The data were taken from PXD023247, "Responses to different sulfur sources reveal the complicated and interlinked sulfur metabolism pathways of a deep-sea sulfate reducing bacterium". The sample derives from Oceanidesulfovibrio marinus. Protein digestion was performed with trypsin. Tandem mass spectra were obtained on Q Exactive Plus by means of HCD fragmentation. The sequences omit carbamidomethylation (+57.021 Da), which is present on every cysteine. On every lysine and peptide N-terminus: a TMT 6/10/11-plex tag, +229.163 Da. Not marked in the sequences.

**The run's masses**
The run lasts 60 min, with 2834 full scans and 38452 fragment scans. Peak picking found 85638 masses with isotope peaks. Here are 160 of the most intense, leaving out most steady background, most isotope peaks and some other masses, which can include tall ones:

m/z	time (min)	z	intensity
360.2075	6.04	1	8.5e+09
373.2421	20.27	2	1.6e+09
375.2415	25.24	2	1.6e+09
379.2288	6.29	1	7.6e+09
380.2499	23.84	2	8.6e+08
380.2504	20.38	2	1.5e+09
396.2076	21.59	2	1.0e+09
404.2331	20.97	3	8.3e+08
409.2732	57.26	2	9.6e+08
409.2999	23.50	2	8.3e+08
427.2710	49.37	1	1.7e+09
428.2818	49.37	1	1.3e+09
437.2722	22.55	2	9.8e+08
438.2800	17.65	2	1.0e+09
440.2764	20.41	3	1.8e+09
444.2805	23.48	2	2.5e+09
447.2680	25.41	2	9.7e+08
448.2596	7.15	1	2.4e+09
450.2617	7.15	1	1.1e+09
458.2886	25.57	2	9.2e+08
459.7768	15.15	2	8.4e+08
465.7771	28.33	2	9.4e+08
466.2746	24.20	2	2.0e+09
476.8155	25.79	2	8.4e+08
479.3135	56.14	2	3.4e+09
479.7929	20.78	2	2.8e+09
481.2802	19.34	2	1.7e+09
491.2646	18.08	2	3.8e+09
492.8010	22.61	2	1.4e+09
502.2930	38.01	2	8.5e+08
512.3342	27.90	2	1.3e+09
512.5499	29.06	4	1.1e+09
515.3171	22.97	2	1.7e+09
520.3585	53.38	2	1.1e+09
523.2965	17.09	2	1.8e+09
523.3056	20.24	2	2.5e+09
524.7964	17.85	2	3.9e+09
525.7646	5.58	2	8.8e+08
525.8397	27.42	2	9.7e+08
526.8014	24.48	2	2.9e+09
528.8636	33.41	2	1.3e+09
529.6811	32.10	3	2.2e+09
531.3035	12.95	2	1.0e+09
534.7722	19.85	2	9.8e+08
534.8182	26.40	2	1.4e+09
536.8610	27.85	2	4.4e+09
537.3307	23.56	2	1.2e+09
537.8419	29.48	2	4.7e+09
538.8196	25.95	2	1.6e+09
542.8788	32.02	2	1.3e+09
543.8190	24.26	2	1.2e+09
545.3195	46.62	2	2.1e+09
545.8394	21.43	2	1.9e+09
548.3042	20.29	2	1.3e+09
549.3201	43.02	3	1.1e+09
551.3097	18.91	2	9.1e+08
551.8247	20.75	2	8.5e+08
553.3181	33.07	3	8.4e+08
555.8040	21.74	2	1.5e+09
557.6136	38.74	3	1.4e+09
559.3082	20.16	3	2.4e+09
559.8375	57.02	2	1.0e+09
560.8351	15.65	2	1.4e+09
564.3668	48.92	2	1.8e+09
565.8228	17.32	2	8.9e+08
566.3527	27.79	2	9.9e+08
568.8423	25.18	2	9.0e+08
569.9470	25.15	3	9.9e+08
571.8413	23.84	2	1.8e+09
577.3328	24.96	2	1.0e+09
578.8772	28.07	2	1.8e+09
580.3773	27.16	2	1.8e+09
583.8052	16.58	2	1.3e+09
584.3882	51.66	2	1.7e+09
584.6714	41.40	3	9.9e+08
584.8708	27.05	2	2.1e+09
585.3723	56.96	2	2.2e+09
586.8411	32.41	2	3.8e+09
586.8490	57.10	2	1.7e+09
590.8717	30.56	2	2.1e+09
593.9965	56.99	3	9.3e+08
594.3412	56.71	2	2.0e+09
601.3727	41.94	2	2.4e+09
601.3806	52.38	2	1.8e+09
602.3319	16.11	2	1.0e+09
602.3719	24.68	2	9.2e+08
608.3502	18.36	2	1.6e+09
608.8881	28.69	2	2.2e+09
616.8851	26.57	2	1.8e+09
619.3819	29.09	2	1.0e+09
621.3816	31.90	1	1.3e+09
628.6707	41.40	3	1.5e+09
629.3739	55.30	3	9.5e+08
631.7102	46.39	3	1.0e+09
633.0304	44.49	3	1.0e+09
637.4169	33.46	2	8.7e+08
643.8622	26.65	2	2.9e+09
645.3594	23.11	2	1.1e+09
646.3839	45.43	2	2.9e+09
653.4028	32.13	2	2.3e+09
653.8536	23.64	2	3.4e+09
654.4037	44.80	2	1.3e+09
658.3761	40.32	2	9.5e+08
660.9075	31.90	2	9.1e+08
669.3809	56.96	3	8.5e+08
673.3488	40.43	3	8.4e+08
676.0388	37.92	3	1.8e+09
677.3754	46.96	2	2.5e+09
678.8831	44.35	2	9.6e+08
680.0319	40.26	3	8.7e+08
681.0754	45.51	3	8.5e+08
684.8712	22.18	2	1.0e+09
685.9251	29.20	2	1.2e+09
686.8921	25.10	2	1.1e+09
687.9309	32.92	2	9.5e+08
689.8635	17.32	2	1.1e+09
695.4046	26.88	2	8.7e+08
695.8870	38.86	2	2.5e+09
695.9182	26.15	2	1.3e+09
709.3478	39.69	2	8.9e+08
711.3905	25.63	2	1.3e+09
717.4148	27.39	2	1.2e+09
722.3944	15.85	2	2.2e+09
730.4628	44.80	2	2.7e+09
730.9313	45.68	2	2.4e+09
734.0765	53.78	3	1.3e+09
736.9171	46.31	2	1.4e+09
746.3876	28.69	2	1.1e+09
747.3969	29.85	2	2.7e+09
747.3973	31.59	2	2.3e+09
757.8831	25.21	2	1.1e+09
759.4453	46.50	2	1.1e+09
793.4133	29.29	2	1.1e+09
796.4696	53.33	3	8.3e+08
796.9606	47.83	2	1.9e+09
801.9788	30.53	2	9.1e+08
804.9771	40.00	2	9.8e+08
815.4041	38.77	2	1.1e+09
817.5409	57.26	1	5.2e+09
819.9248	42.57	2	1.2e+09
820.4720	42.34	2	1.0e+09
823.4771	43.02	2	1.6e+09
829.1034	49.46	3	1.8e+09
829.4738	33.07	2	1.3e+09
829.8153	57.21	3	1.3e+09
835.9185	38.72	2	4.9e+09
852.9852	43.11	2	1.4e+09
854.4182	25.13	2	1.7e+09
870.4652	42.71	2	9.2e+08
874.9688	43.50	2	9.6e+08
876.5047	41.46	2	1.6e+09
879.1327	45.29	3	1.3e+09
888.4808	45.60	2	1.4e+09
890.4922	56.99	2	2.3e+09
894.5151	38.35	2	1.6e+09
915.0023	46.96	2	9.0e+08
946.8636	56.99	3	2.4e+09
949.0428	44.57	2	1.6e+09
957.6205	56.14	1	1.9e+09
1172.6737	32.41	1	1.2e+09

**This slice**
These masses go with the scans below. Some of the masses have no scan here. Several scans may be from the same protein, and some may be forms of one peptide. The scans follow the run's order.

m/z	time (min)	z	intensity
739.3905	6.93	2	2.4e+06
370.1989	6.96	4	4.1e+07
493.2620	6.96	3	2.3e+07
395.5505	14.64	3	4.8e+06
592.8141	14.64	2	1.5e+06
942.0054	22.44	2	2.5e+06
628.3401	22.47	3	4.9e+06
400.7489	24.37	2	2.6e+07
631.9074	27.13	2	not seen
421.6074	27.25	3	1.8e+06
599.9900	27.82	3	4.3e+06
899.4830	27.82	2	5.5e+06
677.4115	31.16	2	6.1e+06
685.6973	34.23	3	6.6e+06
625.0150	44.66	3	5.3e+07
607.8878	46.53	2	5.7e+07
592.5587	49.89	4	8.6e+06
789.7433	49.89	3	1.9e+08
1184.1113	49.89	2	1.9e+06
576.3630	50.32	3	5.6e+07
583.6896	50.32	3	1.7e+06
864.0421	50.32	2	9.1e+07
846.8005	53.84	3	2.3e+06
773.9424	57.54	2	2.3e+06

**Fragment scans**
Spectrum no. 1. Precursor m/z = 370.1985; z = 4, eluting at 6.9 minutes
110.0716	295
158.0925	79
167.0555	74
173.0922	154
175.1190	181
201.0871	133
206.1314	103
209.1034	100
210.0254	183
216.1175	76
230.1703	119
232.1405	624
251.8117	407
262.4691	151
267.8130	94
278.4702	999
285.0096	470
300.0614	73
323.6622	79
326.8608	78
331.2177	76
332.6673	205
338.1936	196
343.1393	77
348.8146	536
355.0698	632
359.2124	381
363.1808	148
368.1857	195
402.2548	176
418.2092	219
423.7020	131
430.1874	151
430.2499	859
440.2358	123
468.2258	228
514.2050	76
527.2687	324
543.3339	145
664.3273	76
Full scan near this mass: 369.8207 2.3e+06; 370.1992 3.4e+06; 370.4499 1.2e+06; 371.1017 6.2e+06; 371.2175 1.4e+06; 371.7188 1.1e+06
Assignment: EAIAEAHSHQR 0.99
From: Uncharacterized protein (E8L03_19445, A0ABX6NJX2)
Explained peaks: 110.0716 is imm H | 158.0925 is y1-NH3 | 175.1190 is y1 | 230.1703 is cleaved tag | 323.6622 is y5-H2O 2+ | 331.2177 is a1 | 332.6673 is y5 2+ | 359.2124 is b1 | 368.1857 is y6 2+ | 402.2548 is a2 | 423.7020 is y7-H2O 2+ | 430.2499 is b2 | 440.2358 is y3 | 468.2258 is y8 2+ | 527.2687 is y4 | 543.3339 is b3 | 664.3273 is y5

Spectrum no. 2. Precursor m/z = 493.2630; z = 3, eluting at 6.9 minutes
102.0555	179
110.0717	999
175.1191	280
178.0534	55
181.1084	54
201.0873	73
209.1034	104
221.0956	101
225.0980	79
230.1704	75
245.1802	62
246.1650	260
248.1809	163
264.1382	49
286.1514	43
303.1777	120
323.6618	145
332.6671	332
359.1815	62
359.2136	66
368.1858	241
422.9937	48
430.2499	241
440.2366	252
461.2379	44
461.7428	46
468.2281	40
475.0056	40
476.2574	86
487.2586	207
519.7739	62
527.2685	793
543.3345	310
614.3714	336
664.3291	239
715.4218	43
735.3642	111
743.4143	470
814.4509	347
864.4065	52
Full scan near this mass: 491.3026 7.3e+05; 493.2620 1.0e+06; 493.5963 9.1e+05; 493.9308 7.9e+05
The same neutral mass as scan 1, in a different charge state and at about the same time. Recurring here: scan 1's b3, y1, y3, y4, y5, y5 2+, y6 2+ and y8 2+.
Assignment: EAIAEAHSHQR 0.99
From: Uncharacterized protein (E8L03_19445, A0ABX6NJX2)
Explained peaks: 102.0555 is imm E | 110.0717 is imm H | 175.1191 is y1 | 181.1084 is internal AH-CO | 201.0873 is internal AE | 209.1034 is internal AH | 225.0980 is internal HS | 230.1704 is cleaved tag | 264.1382 is y4 2+ | 286.1514 is y2-NH3 | 303.1777 is y2 | 323.6618 is y5-H2O 2+ | 332.6671 is y5 2+ | 359.1815 is y6-H2O 2+ | 359.2136 is b1 | 368.1858 is y6 2+ | 430.2499 is b2 | 440.2366 is y3 | 468.2281 is y8 2+ | 476.2574 is b7 2+ | 487.2586 is precursor-H2O 3+ | 519.7739 is b8 2+ | 527.2685 is y4 | 543.3345 is b3 | 614.3714 is b4 | 664.3291 is y5 | 715.4218 is a5 | 735.3642 is y6 | 743.4143 is b5 | 814.4509 is b6 | 864.4065 is y7

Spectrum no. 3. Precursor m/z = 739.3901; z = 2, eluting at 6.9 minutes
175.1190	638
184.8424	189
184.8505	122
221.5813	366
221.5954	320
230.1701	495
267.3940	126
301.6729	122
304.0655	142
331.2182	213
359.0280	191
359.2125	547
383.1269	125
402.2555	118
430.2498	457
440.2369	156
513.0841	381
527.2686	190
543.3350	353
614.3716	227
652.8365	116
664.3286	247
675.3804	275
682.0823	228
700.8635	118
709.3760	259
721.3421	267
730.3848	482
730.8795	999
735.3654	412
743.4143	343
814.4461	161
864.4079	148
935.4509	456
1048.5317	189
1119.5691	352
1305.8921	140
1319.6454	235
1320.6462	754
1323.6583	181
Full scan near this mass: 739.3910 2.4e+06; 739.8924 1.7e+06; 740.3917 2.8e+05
The same neutral mass as scan 1, in a different charge state and at about the same time. Recurring here: scan 1's b1, b2, b3, y1, y3, y4 and y5.
Assignment: EAIAEAHSHQR 0.99
From: Uncharacterized protein (E8L03_19445, A0ABX6NJX2)
Explained peaks: 175.1190 is y1 | 230.1701 is cleaved tag | 331.2182 is a1 | 359.2125 is b1 | 402.2555 is a2 | 430.2498 is b2 | 440.2369 is y3 | 527.2686 is y4 | 543.3350 is b3 | 614.3716 is b4 | 664.3286 is y5 | 730.3848 is precursor-H2O 2+ | 730.8795 is precursor-NH3 2+ | 735.3654 is y6 | 743.4143 is b5 | 814.4461 is b6 | 864.4079 is y7 | 935.4509 is y8 | 1048.5317 is y9 | 1119.5691 is y10

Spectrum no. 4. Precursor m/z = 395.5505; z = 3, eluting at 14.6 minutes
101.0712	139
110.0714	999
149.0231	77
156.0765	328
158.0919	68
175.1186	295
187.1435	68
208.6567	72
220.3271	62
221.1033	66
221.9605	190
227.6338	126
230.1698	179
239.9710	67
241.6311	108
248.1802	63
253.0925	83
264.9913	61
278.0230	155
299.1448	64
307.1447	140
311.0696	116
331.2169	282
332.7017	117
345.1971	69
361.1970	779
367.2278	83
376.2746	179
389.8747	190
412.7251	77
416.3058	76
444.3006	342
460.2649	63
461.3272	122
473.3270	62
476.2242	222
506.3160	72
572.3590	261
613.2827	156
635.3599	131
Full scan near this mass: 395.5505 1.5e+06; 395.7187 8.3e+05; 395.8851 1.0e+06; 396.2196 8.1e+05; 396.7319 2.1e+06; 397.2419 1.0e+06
Assignment: TIQHDWR 0.99
From: Efflux RND transporter permease subunit (E8L03_19610, A0ABX6NJX9)
Explained peaks: 101.0712 is imm Q | 110.0714 is imm H | 158.0919 is y1-NH3 | 175.1186 is y1 | 230.1698 is cleaved tag | 253.0925 is internal HD | 307.1447 is y4 2+ | 331.2169 is b1 | 361.1970 is y2 | 389.8747 is precursor-NH3 3+ | 412.7251 is b5 2+ | 416.3058 is a2 | 444.3006 is b2 | 476.2242 is y3 | 572.3590 is b3 | 613.2827 is y4

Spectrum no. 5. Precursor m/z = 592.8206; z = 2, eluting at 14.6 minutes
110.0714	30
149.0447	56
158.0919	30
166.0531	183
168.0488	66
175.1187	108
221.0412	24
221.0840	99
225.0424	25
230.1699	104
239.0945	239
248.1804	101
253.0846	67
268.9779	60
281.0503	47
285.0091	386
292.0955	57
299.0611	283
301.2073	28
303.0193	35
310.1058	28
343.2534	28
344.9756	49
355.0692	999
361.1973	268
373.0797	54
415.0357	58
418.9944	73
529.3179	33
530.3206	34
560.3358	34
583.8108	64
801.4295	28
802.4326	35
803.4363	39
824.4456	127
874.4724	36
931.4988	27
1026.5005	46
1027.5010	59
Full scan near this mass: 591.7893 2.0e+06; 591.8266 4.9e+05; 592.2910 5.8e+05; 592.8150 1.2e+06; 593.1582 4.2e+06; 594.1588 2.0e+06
Assignment: TIQHDWR 0.85 or none of these 0.15
From: Efflux RND transporter permease subunit (E8L03_19610, A0ABX6NJX9)
Explained peaks: 110.0714 is imm H | 158.0919 is y1-NH3 | 175.1187 is y1 | 230.1699 is cleaved tag | 361.1973 is y2 | 583.8108 is precursor-H2O 2+ | 824.4456 is b5

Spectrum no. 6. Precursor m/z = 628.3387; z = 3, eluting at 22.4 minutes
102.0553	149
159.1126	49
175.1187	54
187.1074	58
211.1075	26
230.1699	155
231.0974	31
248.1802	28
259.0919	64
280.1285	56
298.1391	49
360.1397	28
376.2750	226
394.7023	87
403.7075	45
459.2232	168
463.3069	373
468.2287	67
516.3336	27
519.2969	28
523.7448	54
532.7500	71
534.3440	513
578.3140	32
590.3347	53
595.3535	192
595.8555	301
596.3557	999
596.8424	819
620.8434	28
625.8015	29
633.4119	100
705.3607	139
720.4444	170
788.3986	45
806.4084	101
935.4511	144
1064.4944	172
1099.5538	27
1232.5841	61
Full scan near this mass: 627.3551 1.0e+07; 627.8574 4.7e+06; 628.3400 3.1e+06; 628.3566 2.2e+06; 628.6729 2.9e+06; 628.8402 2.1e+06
Assignment: TSTADTEEVSVASK 0.99
From: N-acetyltransferase (DQK91_17395, A0A6P1ZCP2)
Explained peaks: 102.0553 is imm E | 230.1699 is cleaved tag | 360.1397 is internal TEE | 376.2750 is y1 | 463.3069 is y2 | 516.3336 is y3-H2O | 519.2969 is b3 | 534.3440 is y3 | 590.3347 is b4 | 633.4119 is y4 | 705.3607 is b5 | 720.4444 is y5 | 788.3986 is b6-H2O | 806.4084 is b6 | 935.4511 is b7 | 1064.4944 is b8 | 1232.5841 is b10-H2O

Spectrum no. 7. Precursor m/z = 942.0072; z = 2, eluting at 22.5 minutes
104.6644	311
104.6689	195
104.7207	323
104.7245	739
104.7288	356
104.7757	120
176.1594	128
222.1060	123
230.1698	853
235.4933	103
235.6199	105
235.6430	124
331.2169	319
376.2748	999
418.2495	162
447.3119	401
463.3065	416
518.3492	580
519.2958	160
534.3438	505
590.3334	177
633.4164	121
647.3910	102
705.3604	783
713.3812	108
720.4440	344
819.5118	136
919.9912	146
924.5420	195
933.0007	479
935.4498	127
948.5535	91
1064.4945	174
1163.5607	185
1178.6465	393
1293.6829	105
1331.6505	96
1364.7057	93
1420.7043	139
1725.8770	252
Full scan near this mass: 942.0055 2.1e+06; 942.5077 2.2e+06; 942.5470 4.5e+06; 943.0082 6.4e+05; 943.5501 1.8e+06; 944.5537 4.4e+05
The same neutral mass as scan 6, in a different charge state and at about the same time. Shared peaks include scan 6's b5, b7, b8, y1, y2, y3, y4 and y5.
Assignment: TSTADTEEVSVASK 0.99
From: N-acetyltransferase (DQK91_17395, A0A6P1ZCP2)
Explained peaks: 230.1698 is cleaved tag | 331.2169 is b1 | 376.2748 is y1 | 418.2495 is b2 | 463.3065 is y2 | 519.2958 is b3 | 534.3438 is y3 | 590.3334 is b4 | 633.4164 is y4 | 705.3604 is b5 | 720.4440 is y5 | 819.5118 is y6 | 933.0007 is precursor-H2O 2+ | 935.4498 is b7 | 948.5535 is y7 | 1064.4945 is b8 | 1163.5607 is b9 | 1178.6465 is y9 | 1331.6505 is b11-H2O | 1364.7057 is y11 | 1420.7043 is b12

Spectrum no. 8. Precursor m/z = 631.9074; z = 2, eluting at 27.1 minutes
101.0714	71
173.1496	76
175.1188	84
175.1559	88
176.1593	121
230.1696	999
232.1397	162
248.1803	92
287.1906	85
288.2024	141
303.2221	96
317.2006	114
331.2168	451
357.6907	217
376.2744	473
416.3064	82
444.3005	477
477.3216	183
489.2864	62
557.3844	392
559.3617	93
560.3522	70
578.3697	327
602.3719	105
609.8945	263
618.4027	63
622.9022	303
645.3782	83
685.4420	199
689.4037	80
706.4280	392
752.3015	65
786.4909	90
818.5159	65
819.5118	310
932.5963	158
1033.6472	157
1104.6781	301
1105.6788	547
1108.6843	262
Assignment: TLIQTTK 0.99
From: Uncharacterized protein (DQK91_19255, A0A6P1ZF49)
Explained peaks: 101.0714 is imm Q | 230.1696 is cleaved tag | 303.2221 is a1 | 331.2168 is b1 | 376.2744 is y1 | 416.3064 is a2 | 444.3005 is b2 | 477.3216 is y2 | 557.3844 is b3 | 578.3697 is y3 | 622.9022 is precursor-H2O 2+ | 685.4420 is b4 | 689.4037 is y4-NH3 | 706.4280 is y4 | 786.4909 is b5 | 819.5118 is y5 | 932.5963 is y6

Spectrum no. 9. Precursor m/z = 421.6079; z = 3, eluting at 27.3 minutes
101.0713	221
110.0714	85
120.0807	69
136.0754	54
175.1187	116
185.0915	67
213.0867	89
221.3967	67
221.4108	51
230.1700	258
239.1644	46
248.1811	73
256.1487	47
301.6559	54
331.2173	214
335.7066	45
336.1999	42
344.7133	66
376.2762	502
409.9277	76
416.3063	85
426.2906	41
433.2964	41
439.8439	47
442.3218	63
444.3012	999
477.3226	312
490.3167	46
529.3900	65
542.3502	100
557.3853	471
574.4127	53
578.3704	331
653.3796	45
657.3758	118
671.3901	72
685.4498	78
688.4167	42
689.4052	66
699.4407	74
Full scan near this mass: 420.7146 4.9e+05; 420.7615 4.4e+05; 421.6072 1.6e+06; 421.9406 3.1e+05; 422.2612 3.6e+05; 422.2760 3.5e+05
Same neutral mass as scan 8, at another charge and at about the same time. Recurring here: that scan's b1, b2, b3, b4, y1, y2 and y3.
Assignment: TLIQTTK 0.99
From: Uncharacterized protein (DQK91_19255, A0A6P1ZF49)
Explained peaks: 101.0713 is imm Q | 230.1700 is cleaved tag | 239.1644 is y2 2+ | 331.2173 is b1 | 344.7133 is y4-H2O 2+ | 376.2762 is y1 | 416.3063 is a2 | 426.2906 is b2-H2O | 444.3012 is b2 | 477.3226 is y2 | 529.3900 is a3 | 557.3853 is b3 | 578.3704 is y3 | 685.4498 is b4 | 688.4167 is y4-H2O | 689.4052 is y4-NH3

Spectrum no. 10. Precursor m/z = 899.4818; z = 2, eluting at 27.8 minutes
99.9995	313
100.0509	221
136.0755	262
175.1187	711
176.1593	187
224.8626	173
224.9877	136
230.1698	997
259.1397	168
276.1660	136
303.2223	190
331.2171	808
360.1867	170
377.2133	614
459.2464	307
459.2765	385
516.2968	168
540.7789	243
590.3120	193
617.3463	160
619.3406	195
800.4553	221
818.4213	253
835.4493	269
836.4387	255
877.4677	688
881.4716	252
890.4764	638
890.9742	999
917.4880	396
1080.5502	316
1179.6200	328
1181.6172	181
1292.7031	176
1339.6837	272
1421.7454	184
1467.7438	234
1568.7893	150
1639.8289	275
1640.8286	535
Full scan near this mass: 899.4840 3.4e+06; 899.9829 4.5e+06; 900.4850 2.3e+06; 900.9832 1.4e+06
Assignment: TQGTSNVYVLETTR 0.99
From: Uncharacterized protein (E8L03_19445, A0ABX6NJX2)
Explained peaks: 136.0755 is imm Y | 175.1187 is y1 | 230.1698 is cleaved tag | 259.1397 is y2-NH3 | 276.1660 is y2 | 303.2223 is a1 | 331.2171 is b1 | 360.1867 is y3-NH3 | 377.2133 is y3 | 459.2765 is b2 | 516.2968 is b3 | 617.3463 is b4 | 619.3406 is y5 | 818.4213 is b6 | 881.4716 is y7 | 890.4764 is precursor-H2O 2+ | 890.9742 is precursor-NH3 2+ | 917.4880 is b7 | 1080.5502 is b8 | 1179.6200 is b9 | 1181.6172 is y10 | 1292.7031 is b10 | 1339.6837 is y12 | 1421.7454 is b11 | 1467.7438 is y13

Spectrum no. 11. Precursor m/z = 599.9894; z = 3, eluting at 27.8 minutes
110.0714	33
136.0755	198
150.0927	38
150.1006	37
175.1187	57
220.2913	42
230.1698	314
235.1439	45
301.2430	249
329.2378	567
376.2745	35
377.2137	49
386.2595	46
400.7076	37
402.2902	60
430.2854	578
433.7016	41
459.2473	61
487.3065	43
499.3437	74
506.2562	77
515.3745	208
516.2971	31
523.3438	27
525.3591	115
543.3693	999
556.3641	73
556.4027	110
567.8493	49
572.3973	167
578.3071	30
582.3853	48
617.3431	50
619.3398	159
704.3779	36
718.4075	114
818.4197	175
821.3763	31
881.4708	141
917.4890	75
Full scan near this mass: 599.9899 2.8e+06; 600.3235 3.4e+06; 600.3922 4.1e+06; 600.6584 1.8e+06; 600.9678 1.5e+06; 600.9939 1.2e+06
Same neutral mass as scan 10, at another charge and at about the same time. The peaks in common include that scan's b3, b4, b6, b7, y1, y3, y5 and y7.
Assignment: TQGTSNVYVLETTR 0.99
From: Uncharacterized protein (E8L03_19445, A0ABX6NJX2)
Explained peaks: 136.0755 is imm Y | 175.1187 is y1 | 230.1698 is cleaved tag | 377.2137 is y3 | 506.2562 is y4 | 516.2971 is b3 | 617.3431 is b4 | 619.3398 is y5 | 704.3779 is b5 | 718.4075 is y6 | 818.4197 is b6 | 881.4708 is y7 | 917.4890 is b7

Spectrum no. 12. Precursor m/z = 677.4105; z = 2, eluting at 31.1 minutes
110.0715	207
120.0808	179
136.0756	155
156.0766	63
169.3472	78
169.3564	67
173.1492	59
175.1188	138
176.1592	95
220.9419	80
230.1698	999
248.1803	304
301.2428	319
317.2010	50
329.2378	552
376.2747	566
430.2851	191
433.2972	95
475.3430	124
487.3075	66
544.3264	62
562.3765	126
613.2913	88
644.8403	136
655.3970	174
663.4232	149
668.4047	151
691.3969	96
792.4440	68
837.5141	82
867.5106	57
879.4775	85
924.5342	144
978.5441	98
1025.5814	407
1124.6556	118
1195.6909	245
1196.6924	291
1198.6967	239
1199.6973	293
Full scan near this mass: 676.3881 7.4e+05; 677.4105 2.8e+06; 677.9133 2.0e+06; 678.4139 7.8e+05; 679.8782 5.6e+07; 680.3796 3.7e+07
Assignment: VTGGFTSVK 0.99
From: Efflux RND transporter permease subunit (E8L03_19610, A0ABX6NJX9)
Explained peaks: 120.0808 is imm F | 230.1698 is cleaved tag | 301.2428 is a1 | 329.2378 is b1 | 376.2747 is y1 | 430.2851 is b2 | 475.3430 is y2 | 487.3075 is b3 | 544.3264 is b4 | 562.3765 is y3 | 663.4232 is y4 | 668.4047 is precursor-H2O 2+ | 691.3969 is b5 | 792.4440 is b6 | 867.5106 is y6 | 879.4775 is b7 | 924.5342 is y7 | 978.5441 is b8 | 1025.5814 is y8

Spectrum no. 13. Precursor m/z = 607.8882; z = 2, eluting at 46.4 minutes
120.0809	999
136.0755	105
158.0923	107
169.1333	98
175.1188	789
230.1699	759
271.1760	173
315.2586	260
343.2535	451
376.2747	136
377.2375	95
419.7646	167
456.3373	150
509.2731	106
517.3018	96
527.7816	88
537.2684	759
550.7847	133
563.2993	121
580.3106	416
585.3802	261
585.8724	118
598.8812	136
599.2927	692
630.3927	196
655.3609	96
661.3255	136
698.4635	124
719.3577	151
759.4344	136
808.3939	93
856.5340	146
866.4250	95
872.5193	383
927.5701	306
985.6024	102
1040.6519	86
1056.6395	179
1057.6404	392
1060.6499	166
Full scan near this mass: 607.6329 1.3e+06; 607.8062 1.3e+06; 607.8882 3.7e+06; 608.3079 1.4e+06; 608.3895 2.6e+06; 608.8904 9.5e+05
Assignment: ILELTGAIR 0.99
From: Uncharacterized protein (E8L03_19445, A0ABX6NJX2)
Explained peaks: 158.0923 is y1-NH3 | 175.1188 is y1 | 230.1699 is cleaved tag | 271.1760 is y2-NH3 | 315.2586 is a1 | 343.2535 is b1 | 456.3373 is b2 | 585.3802 is b3 | 598.8812 is precursor-H2O 2+ | 630.3927 is y6 | 698.4635 is b4 | 759.4344 is y7 | 856.5340 is b6 | 872.5193 is y8 | 927.5701 is b7 | 1040.6519 is b8

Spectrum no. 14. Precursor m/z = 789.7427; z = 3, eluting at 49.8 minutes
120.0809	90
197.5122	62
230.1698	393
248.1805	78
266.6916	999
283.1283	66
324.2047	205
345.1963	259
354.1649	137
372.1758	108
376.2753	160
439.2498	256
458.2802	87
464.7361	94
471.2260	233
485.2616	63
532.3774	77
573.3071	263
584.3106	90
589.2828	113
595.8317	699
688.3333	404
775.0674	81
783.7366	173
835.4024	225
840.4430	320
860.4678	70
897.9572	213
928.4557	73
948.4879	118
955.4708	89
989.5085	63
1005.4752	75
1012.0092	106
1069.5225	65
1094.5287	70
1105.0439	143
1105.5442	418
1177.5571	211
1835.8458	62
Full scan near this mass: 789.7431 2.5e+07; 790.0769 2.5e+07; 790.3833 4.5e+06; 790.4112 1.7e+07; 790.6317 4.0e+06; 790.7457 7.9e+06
Assignment: DIDDFLNDALETEDRK 0.99
From: Uncharacterized protein (E8L03_19445, A0ABX6NJX2)
Explained peaks: 120.0809 is imm F | 230.1698 is cleaved tag | 266.6916 is y2 2+ | 324.2047 is y3 2+ | 345.1963 is b1 | 376.2753 is y1 | 439.2498 is y5 2+ | 458.2802 is b2 | 532.3774 is y2 | 573.3071 is b3 | 595.8317 is y8 2+ | 688.3333 is b4 | 783.7366 is precursor-H2O 3+ | 835.4024 is b5 | 840.4430 is y12 2+ | 860.4678 is y5-NH3 | 897.9572 is y13 2+ | 948.4879 is b6 | 955.4708 is y14 2+ | 989.5085 is y6-NH3 | 1012.0092 is y15 2+ | 1177.5571 is b8 | 1835.8458 is b14

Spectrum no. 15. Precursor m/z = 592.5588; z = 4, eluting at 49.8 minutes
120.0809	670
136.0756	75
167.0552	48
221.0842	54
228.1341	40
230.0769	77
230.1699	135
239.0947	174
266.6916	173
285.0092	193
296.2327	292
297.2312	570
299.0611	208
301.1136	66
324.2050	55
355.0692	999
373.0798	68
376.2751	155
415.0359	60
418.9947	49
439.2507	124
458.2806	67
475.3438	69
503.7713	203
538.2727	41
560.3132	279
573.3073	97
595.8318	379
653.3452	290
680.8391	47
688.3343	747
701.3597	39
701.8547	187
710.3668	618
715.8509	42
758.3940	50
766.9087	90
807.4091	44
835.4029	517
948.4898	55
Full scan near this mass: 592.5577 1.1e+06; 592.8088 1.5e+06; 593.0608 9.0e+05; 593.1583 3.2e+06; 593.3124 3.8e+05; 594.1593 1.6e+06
Same neutral mass as scan 14, in a different charge state and at about the same time. Shared peaks include scan 14's b4, b5, b6, y1, y2 2+, y3 2+, y5 2+ and y8 2+.
Assignment: DIDDFLNDALETEDRK 0.99
From: Uncharacterized protein (E8L03_19445, A0ABX6NJX2)
Explained peaks: 120.0809 is imm F | 228.1341 is internal LN | 230.0769 is internal ND | 230.1699 is cleaved tag | 266.6916 is y2 2+ | 301.1136 is internal NDA | 324.2050 is y3 2+ | 376.2751 is y1 | 439.2507 is y5 2+ | 458.2806 is b2 | 503.7713 is y6 2+ | 560.3132 is y7 2+ | 573.3073 is b3 | 595.8318 is y8 2+ | 653.3452 is y9 2+ | 688.3343 is b4 | 701.3597 is y10-H2O 2+ | 701.8547 is y10-NH3 2+ | 710.3668 is y10 2+ | 758.3940 is y11-NH3 2+ | 766.9087 is y11 2+ | 807.4091 is a5 | 835.4029 is b5 | 948.4898 is b6

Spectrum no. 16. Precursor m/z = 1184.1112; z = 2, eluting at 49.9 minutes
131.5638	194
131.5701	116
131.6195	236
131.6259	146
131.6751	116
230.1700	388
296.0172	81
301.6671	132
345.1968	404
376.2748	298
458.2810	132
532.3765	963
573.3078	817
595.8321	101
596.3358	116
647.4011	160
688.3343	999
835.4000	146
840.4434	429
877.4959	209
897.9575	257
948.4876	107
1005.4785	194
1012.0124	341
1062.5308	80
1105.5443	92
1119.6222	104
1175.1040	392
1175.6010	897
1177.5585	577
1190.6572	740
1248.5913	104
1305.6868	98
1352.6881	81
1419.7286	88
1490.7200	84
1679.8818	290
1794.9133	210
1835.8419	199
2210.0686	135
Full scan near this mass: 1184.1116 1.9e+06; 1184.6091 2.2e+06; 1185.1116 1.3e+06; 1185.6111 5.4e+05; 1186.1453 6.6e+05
The same neutral mass as scan 14, at another charge and at about the same time. Recurring here: that scan's b8, b14, y1, y2, y8 2+, y12 2+, y13 2+ and y15 2+.
Assignment: DIDDFLNDALETEDRK 0.99
From: Uncharacterized protein (E8L03_19445, A0ABX6NJX2)
Explained peaks: 230.1700 is cleaved tag | 345.1968 is b1 | 376.2748 is y1 | 458.2810 is b2 | 532.3765 is y2 | 573.3078 is b3 | 595.8321 is y8 2+ | 596.3358 is y8 2+ 13C | 647.4011 is y3 | 688.3343 is b4 | 835.4000 is b5 | 840.4434 is y12 2+ | 877.4959 is y5 | 897.9575 is y13 2+ | 948.4876 is b6 | 1012.0124 is y15 2+ | 1062.5308 is b7 | 1119.6222 is y7 | 1175.1040 is precursor-H2O 2+ | 1175.6010 is precursor-NH3 2+ | 1177.5585 is b8 | 1190.6572 is y8 | 1248.5913 is b9 | 1305.6868 is y9 | 1419.7286 is y10 | 1490.7200 is b11 | 1679.8818 is y12 | 1794.9133 is y13 | 1835.8419 is b14

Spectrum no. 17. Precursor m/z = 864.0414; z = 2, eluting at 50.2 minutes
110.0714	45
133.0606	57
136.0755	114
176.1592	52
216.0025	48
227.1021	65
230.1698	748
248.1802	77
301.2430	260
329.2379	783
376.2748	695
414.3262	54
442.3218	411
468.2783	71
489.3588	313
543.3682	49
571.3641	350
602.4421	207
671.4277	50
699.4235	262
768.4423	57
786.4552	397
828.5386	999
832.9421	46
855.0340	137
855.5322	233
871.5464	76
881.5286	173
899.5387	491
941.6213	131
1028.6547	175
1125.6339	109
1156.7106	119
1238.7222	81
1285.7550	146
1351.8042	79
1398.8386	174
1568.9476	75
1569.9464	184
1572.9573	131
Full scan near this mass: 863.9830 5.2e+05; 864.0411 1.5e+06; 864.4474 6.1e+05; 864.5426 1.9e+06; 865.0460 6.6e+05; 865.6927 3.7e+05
Assignment: VIEQSLPEILK 0.99
From: Uncharacterized protein (E8L03_19445, A0ABX6NJX2)
Explained peaks: 227.1021 is internal PE | 230.1698 is cleaved tag | 301.2430 is a1 | 329.2379 is b1 | 376.2748 is y1 | 414.3262 is a2 | 442.3218 is b2 | 489.3588 is y2 | 543.3682 is a3 | 571.3641 is b3 | 602.4421 is y3 | 671.4277 is a4 | 699.4235 is b4 | 768.4423 is b5-H2O | 786.4552 is b5 | 828.5386 is y5 | 855.0340 is precursor-H2O 2+ | 855.5322 is precursor-NH3 2+ | 871.5464 is a6 | 881.5286 is b6-H2O | 899.5387 is b6 | 941.6213 is y6 | 1028.6547 is y7 | 1125.6339 is b8 | 1156.7106 is y8 | 1238.7222 is b9 | 1285.7550 is y9 | 1351.8042 is b10 | 1398.8386 is y10

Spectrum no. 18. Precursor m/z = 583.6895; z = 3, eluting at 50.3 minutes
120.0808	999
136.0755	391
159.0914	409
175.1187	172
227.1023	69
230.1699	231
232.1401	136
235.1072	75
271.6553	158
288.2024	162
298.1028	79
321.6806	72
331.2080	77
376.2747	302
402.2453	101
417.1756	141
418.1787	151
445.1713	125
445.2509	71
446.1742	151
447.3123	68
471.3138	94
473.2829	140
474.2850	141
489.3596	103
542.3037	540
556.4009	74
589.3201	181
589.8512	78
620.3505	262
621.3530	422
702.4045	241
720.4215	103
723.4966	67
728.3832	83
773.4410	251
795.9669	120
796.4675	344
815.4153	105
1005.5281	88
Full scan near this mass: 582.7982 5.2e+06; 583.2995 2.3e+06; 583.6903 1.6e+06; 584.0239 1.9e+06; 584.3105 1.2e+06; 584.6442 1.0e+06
Assignment: no peptide assigned

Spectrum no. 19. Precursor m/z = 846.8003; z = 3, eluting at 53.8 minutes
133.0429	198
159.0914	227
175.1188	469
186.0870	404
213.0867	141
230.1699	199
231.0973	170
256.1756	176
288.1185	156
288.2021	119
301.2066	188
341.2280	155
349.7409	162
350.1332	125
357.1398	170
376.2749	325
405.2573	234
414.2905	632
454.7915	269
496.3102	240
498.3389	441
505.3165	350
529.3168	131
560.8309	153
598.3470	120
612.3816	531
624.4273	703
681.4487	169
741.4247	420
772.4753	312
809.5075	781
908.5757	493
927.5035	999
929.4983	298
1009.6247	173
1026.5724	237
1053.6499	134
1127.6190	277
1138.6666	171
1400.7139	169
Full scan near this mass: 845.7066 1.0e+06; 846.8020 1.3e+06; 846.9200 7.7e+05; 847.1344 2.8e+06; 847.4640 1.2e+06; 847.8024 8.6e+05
Assignment: ALPIGQVTEGSETVWENPIIR 0.99
From: Efflux RND transporter permease subunit (E8L03_19610, A0ABX6NJX9)
Explained peaks: 159.0914 is imm W | 175.1188 is y1 | 186.0870 is internal GQ | 213.0867 is internal TE-H2O | 230.1699 is cleaved tag | 231.0973 is internal TE | 288.1185 is internal TEG | 288.2021 is y2 | 301.2066 is b1 | 414.2905 is b2 | 498.3389 is y4 | 612.3816 is y5 | 624.4273 is b4 | 681.4487 is b5 | 741.4247 is y6 | 809.5075 is b6 | 908.5757 is b7 | 927.5035 is y7 | 1009.6247 is b8 | 1026.5724 is y8 | 1127.6190 is y9 | 1138.6666 is b9 | 1400.7139 is y12

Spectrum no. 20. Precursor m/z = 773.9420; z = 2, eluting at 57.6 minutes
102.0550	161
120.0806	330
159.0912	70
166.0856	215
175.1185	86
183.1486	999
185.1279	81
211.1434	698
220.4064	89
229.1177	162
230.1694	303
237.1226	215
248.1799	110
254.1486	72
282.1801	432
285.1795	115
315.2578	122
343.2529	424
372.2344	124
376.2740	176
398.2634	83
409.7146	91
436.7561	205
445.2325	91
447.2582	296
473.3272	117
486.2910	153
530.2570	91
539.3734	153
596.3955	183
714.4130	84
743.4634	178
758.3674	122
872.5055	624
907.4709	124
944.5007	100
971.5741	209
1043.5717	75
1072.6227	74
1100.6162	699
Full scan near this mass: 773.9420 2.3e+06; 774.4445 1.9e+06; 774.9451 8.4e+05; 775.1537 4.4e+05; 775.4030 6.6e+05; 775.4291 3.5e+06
Assignment: IPVGFEVEPIAF 0.99
From: Efflux RND transporter permease subunit (E8L03_19610, A0ABX6NJX9)
Explained peaks: 102.0550 is imm E | 120.0806 is imm F | 166.0856 is y1 | 183.1486 is internal PI-CO | 185.1279 is internal IA | 211.1434 is internal PI | 229.1177 is internal EV | 230.1694 is cleaved tag | 237.1226 is y2 | 254.1486 is internal PVG | 282.1801 is internal PIA | 315.2578 is a1 | 343.2529 is b1 | 447.2582 is y4 | 530.2570 is internal PVGFE | 539.3734 is b3 | 596.3955 is b4 | 743.4634 is b5 | 872.5055 is b6 | 971.5741 is b7 | 1072.6227 is a8 | 1100.6162 is b8

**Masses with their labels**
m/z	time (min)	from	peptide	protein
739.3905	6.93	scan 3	EAIAEAHSHQR	Uncharacterized protein (A0ABX6NJX2)
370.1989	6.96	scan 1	EAIAEAHSHQR	Uncharacterized protein (A0ABX6NJX2)
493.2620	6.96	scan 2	EAIAEAHSHQR	Uncharacterized protein (A0ABX6NJX2)
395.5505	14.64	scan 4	TIQHDWR	Efflux RND transporter permease subunit (A0ABX6NJX9)
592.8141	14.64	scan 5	TIQHDWR	Efflux RND transporter permease subunit (A0ABX6NJX9)
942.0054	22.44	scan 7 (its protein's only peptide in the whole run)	TSTADTEEVSVASK	N-acetyltransferase (A0A6P1ZCP2) (rests on one peptide)
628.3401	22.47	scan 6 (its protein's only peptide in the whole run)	TSTADTEEVSVASK	N-acetyltransferase (A0A6P1ZCP2) (rests on one peptide)
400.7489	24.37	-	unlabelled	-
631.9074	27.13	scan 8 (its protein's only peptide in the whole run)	TLIQTTK	Uncharacterized protein (A0A6P1ZF49) (rests on one peptide)
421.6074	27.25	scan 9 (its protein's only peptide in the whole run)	TLIQTTK	Uncharacterized protein (A0A6P1ZF49) (rests on one peptide)
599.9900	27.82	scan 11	TQGTSNVYVLETTR	Uncharacterized protein (A0ABX6NJX2)
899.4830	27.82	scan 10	TQGTSNVYVLETTR	Uncharacterized protein (A0ABX6NJX2)
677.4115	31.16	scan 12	VTGGFTSVK	Efflux RND transporter permease subunit (A0ABX6NJX9)
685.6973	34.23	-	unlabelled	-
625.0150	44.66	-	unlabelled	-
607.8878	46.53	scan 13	ILELTGAIR	Uncharacterized protein (A0ABX6NJX2)
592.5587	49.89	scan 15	DIDDFLNDALETEDRK	Uncharacterized protein (A0ABX6NJX2)
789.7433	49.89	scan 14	DIDDFLNDALETEDRK	Uncharacterized protein (A0ABX6NJX2)
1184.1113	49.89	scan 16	DIDDFLNDALETEDRK	Uncharacterized protein (A0ABX6NJX2)
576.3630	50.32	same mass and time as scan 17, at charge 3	VIEQSLPEILK	Uncharacterized protein (A0ABX6NJX2)
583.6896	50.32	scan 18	unlabelled	-
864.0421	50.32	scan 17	VIEQSLPEILK	Uncharacterized protein (A0ABX6NJX2)
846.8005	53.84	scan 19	ALPIGQVTEGSETVWENPIIR	Efflux RND transporter permease subunit (A0ABX6NJX9)
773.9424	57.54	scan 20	IPVGFEVEPIAF	Efflux RND transporter permease subunit (A0ABX6NJX9)

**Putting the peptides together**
- Scans 1, 2, 3, 10, 11, 13, 14, 15, 16 and 17: 5 peptides of Uncharacterized protein (E8L03_19445, A0ABX6NJX2). These scans cover residues 14-24, 49-57, 59-72, 244-254 and 308-323 of its 345 residues.
- Scans 4, 5, 12, 19 and 20: 4 peptides of Efflux RND transporter permease subunit (E8L03_19610, A0ABX6NJX9). These scans cover residues 231-239, 316-327, 694-700 and 778-798 of its 1034 residues.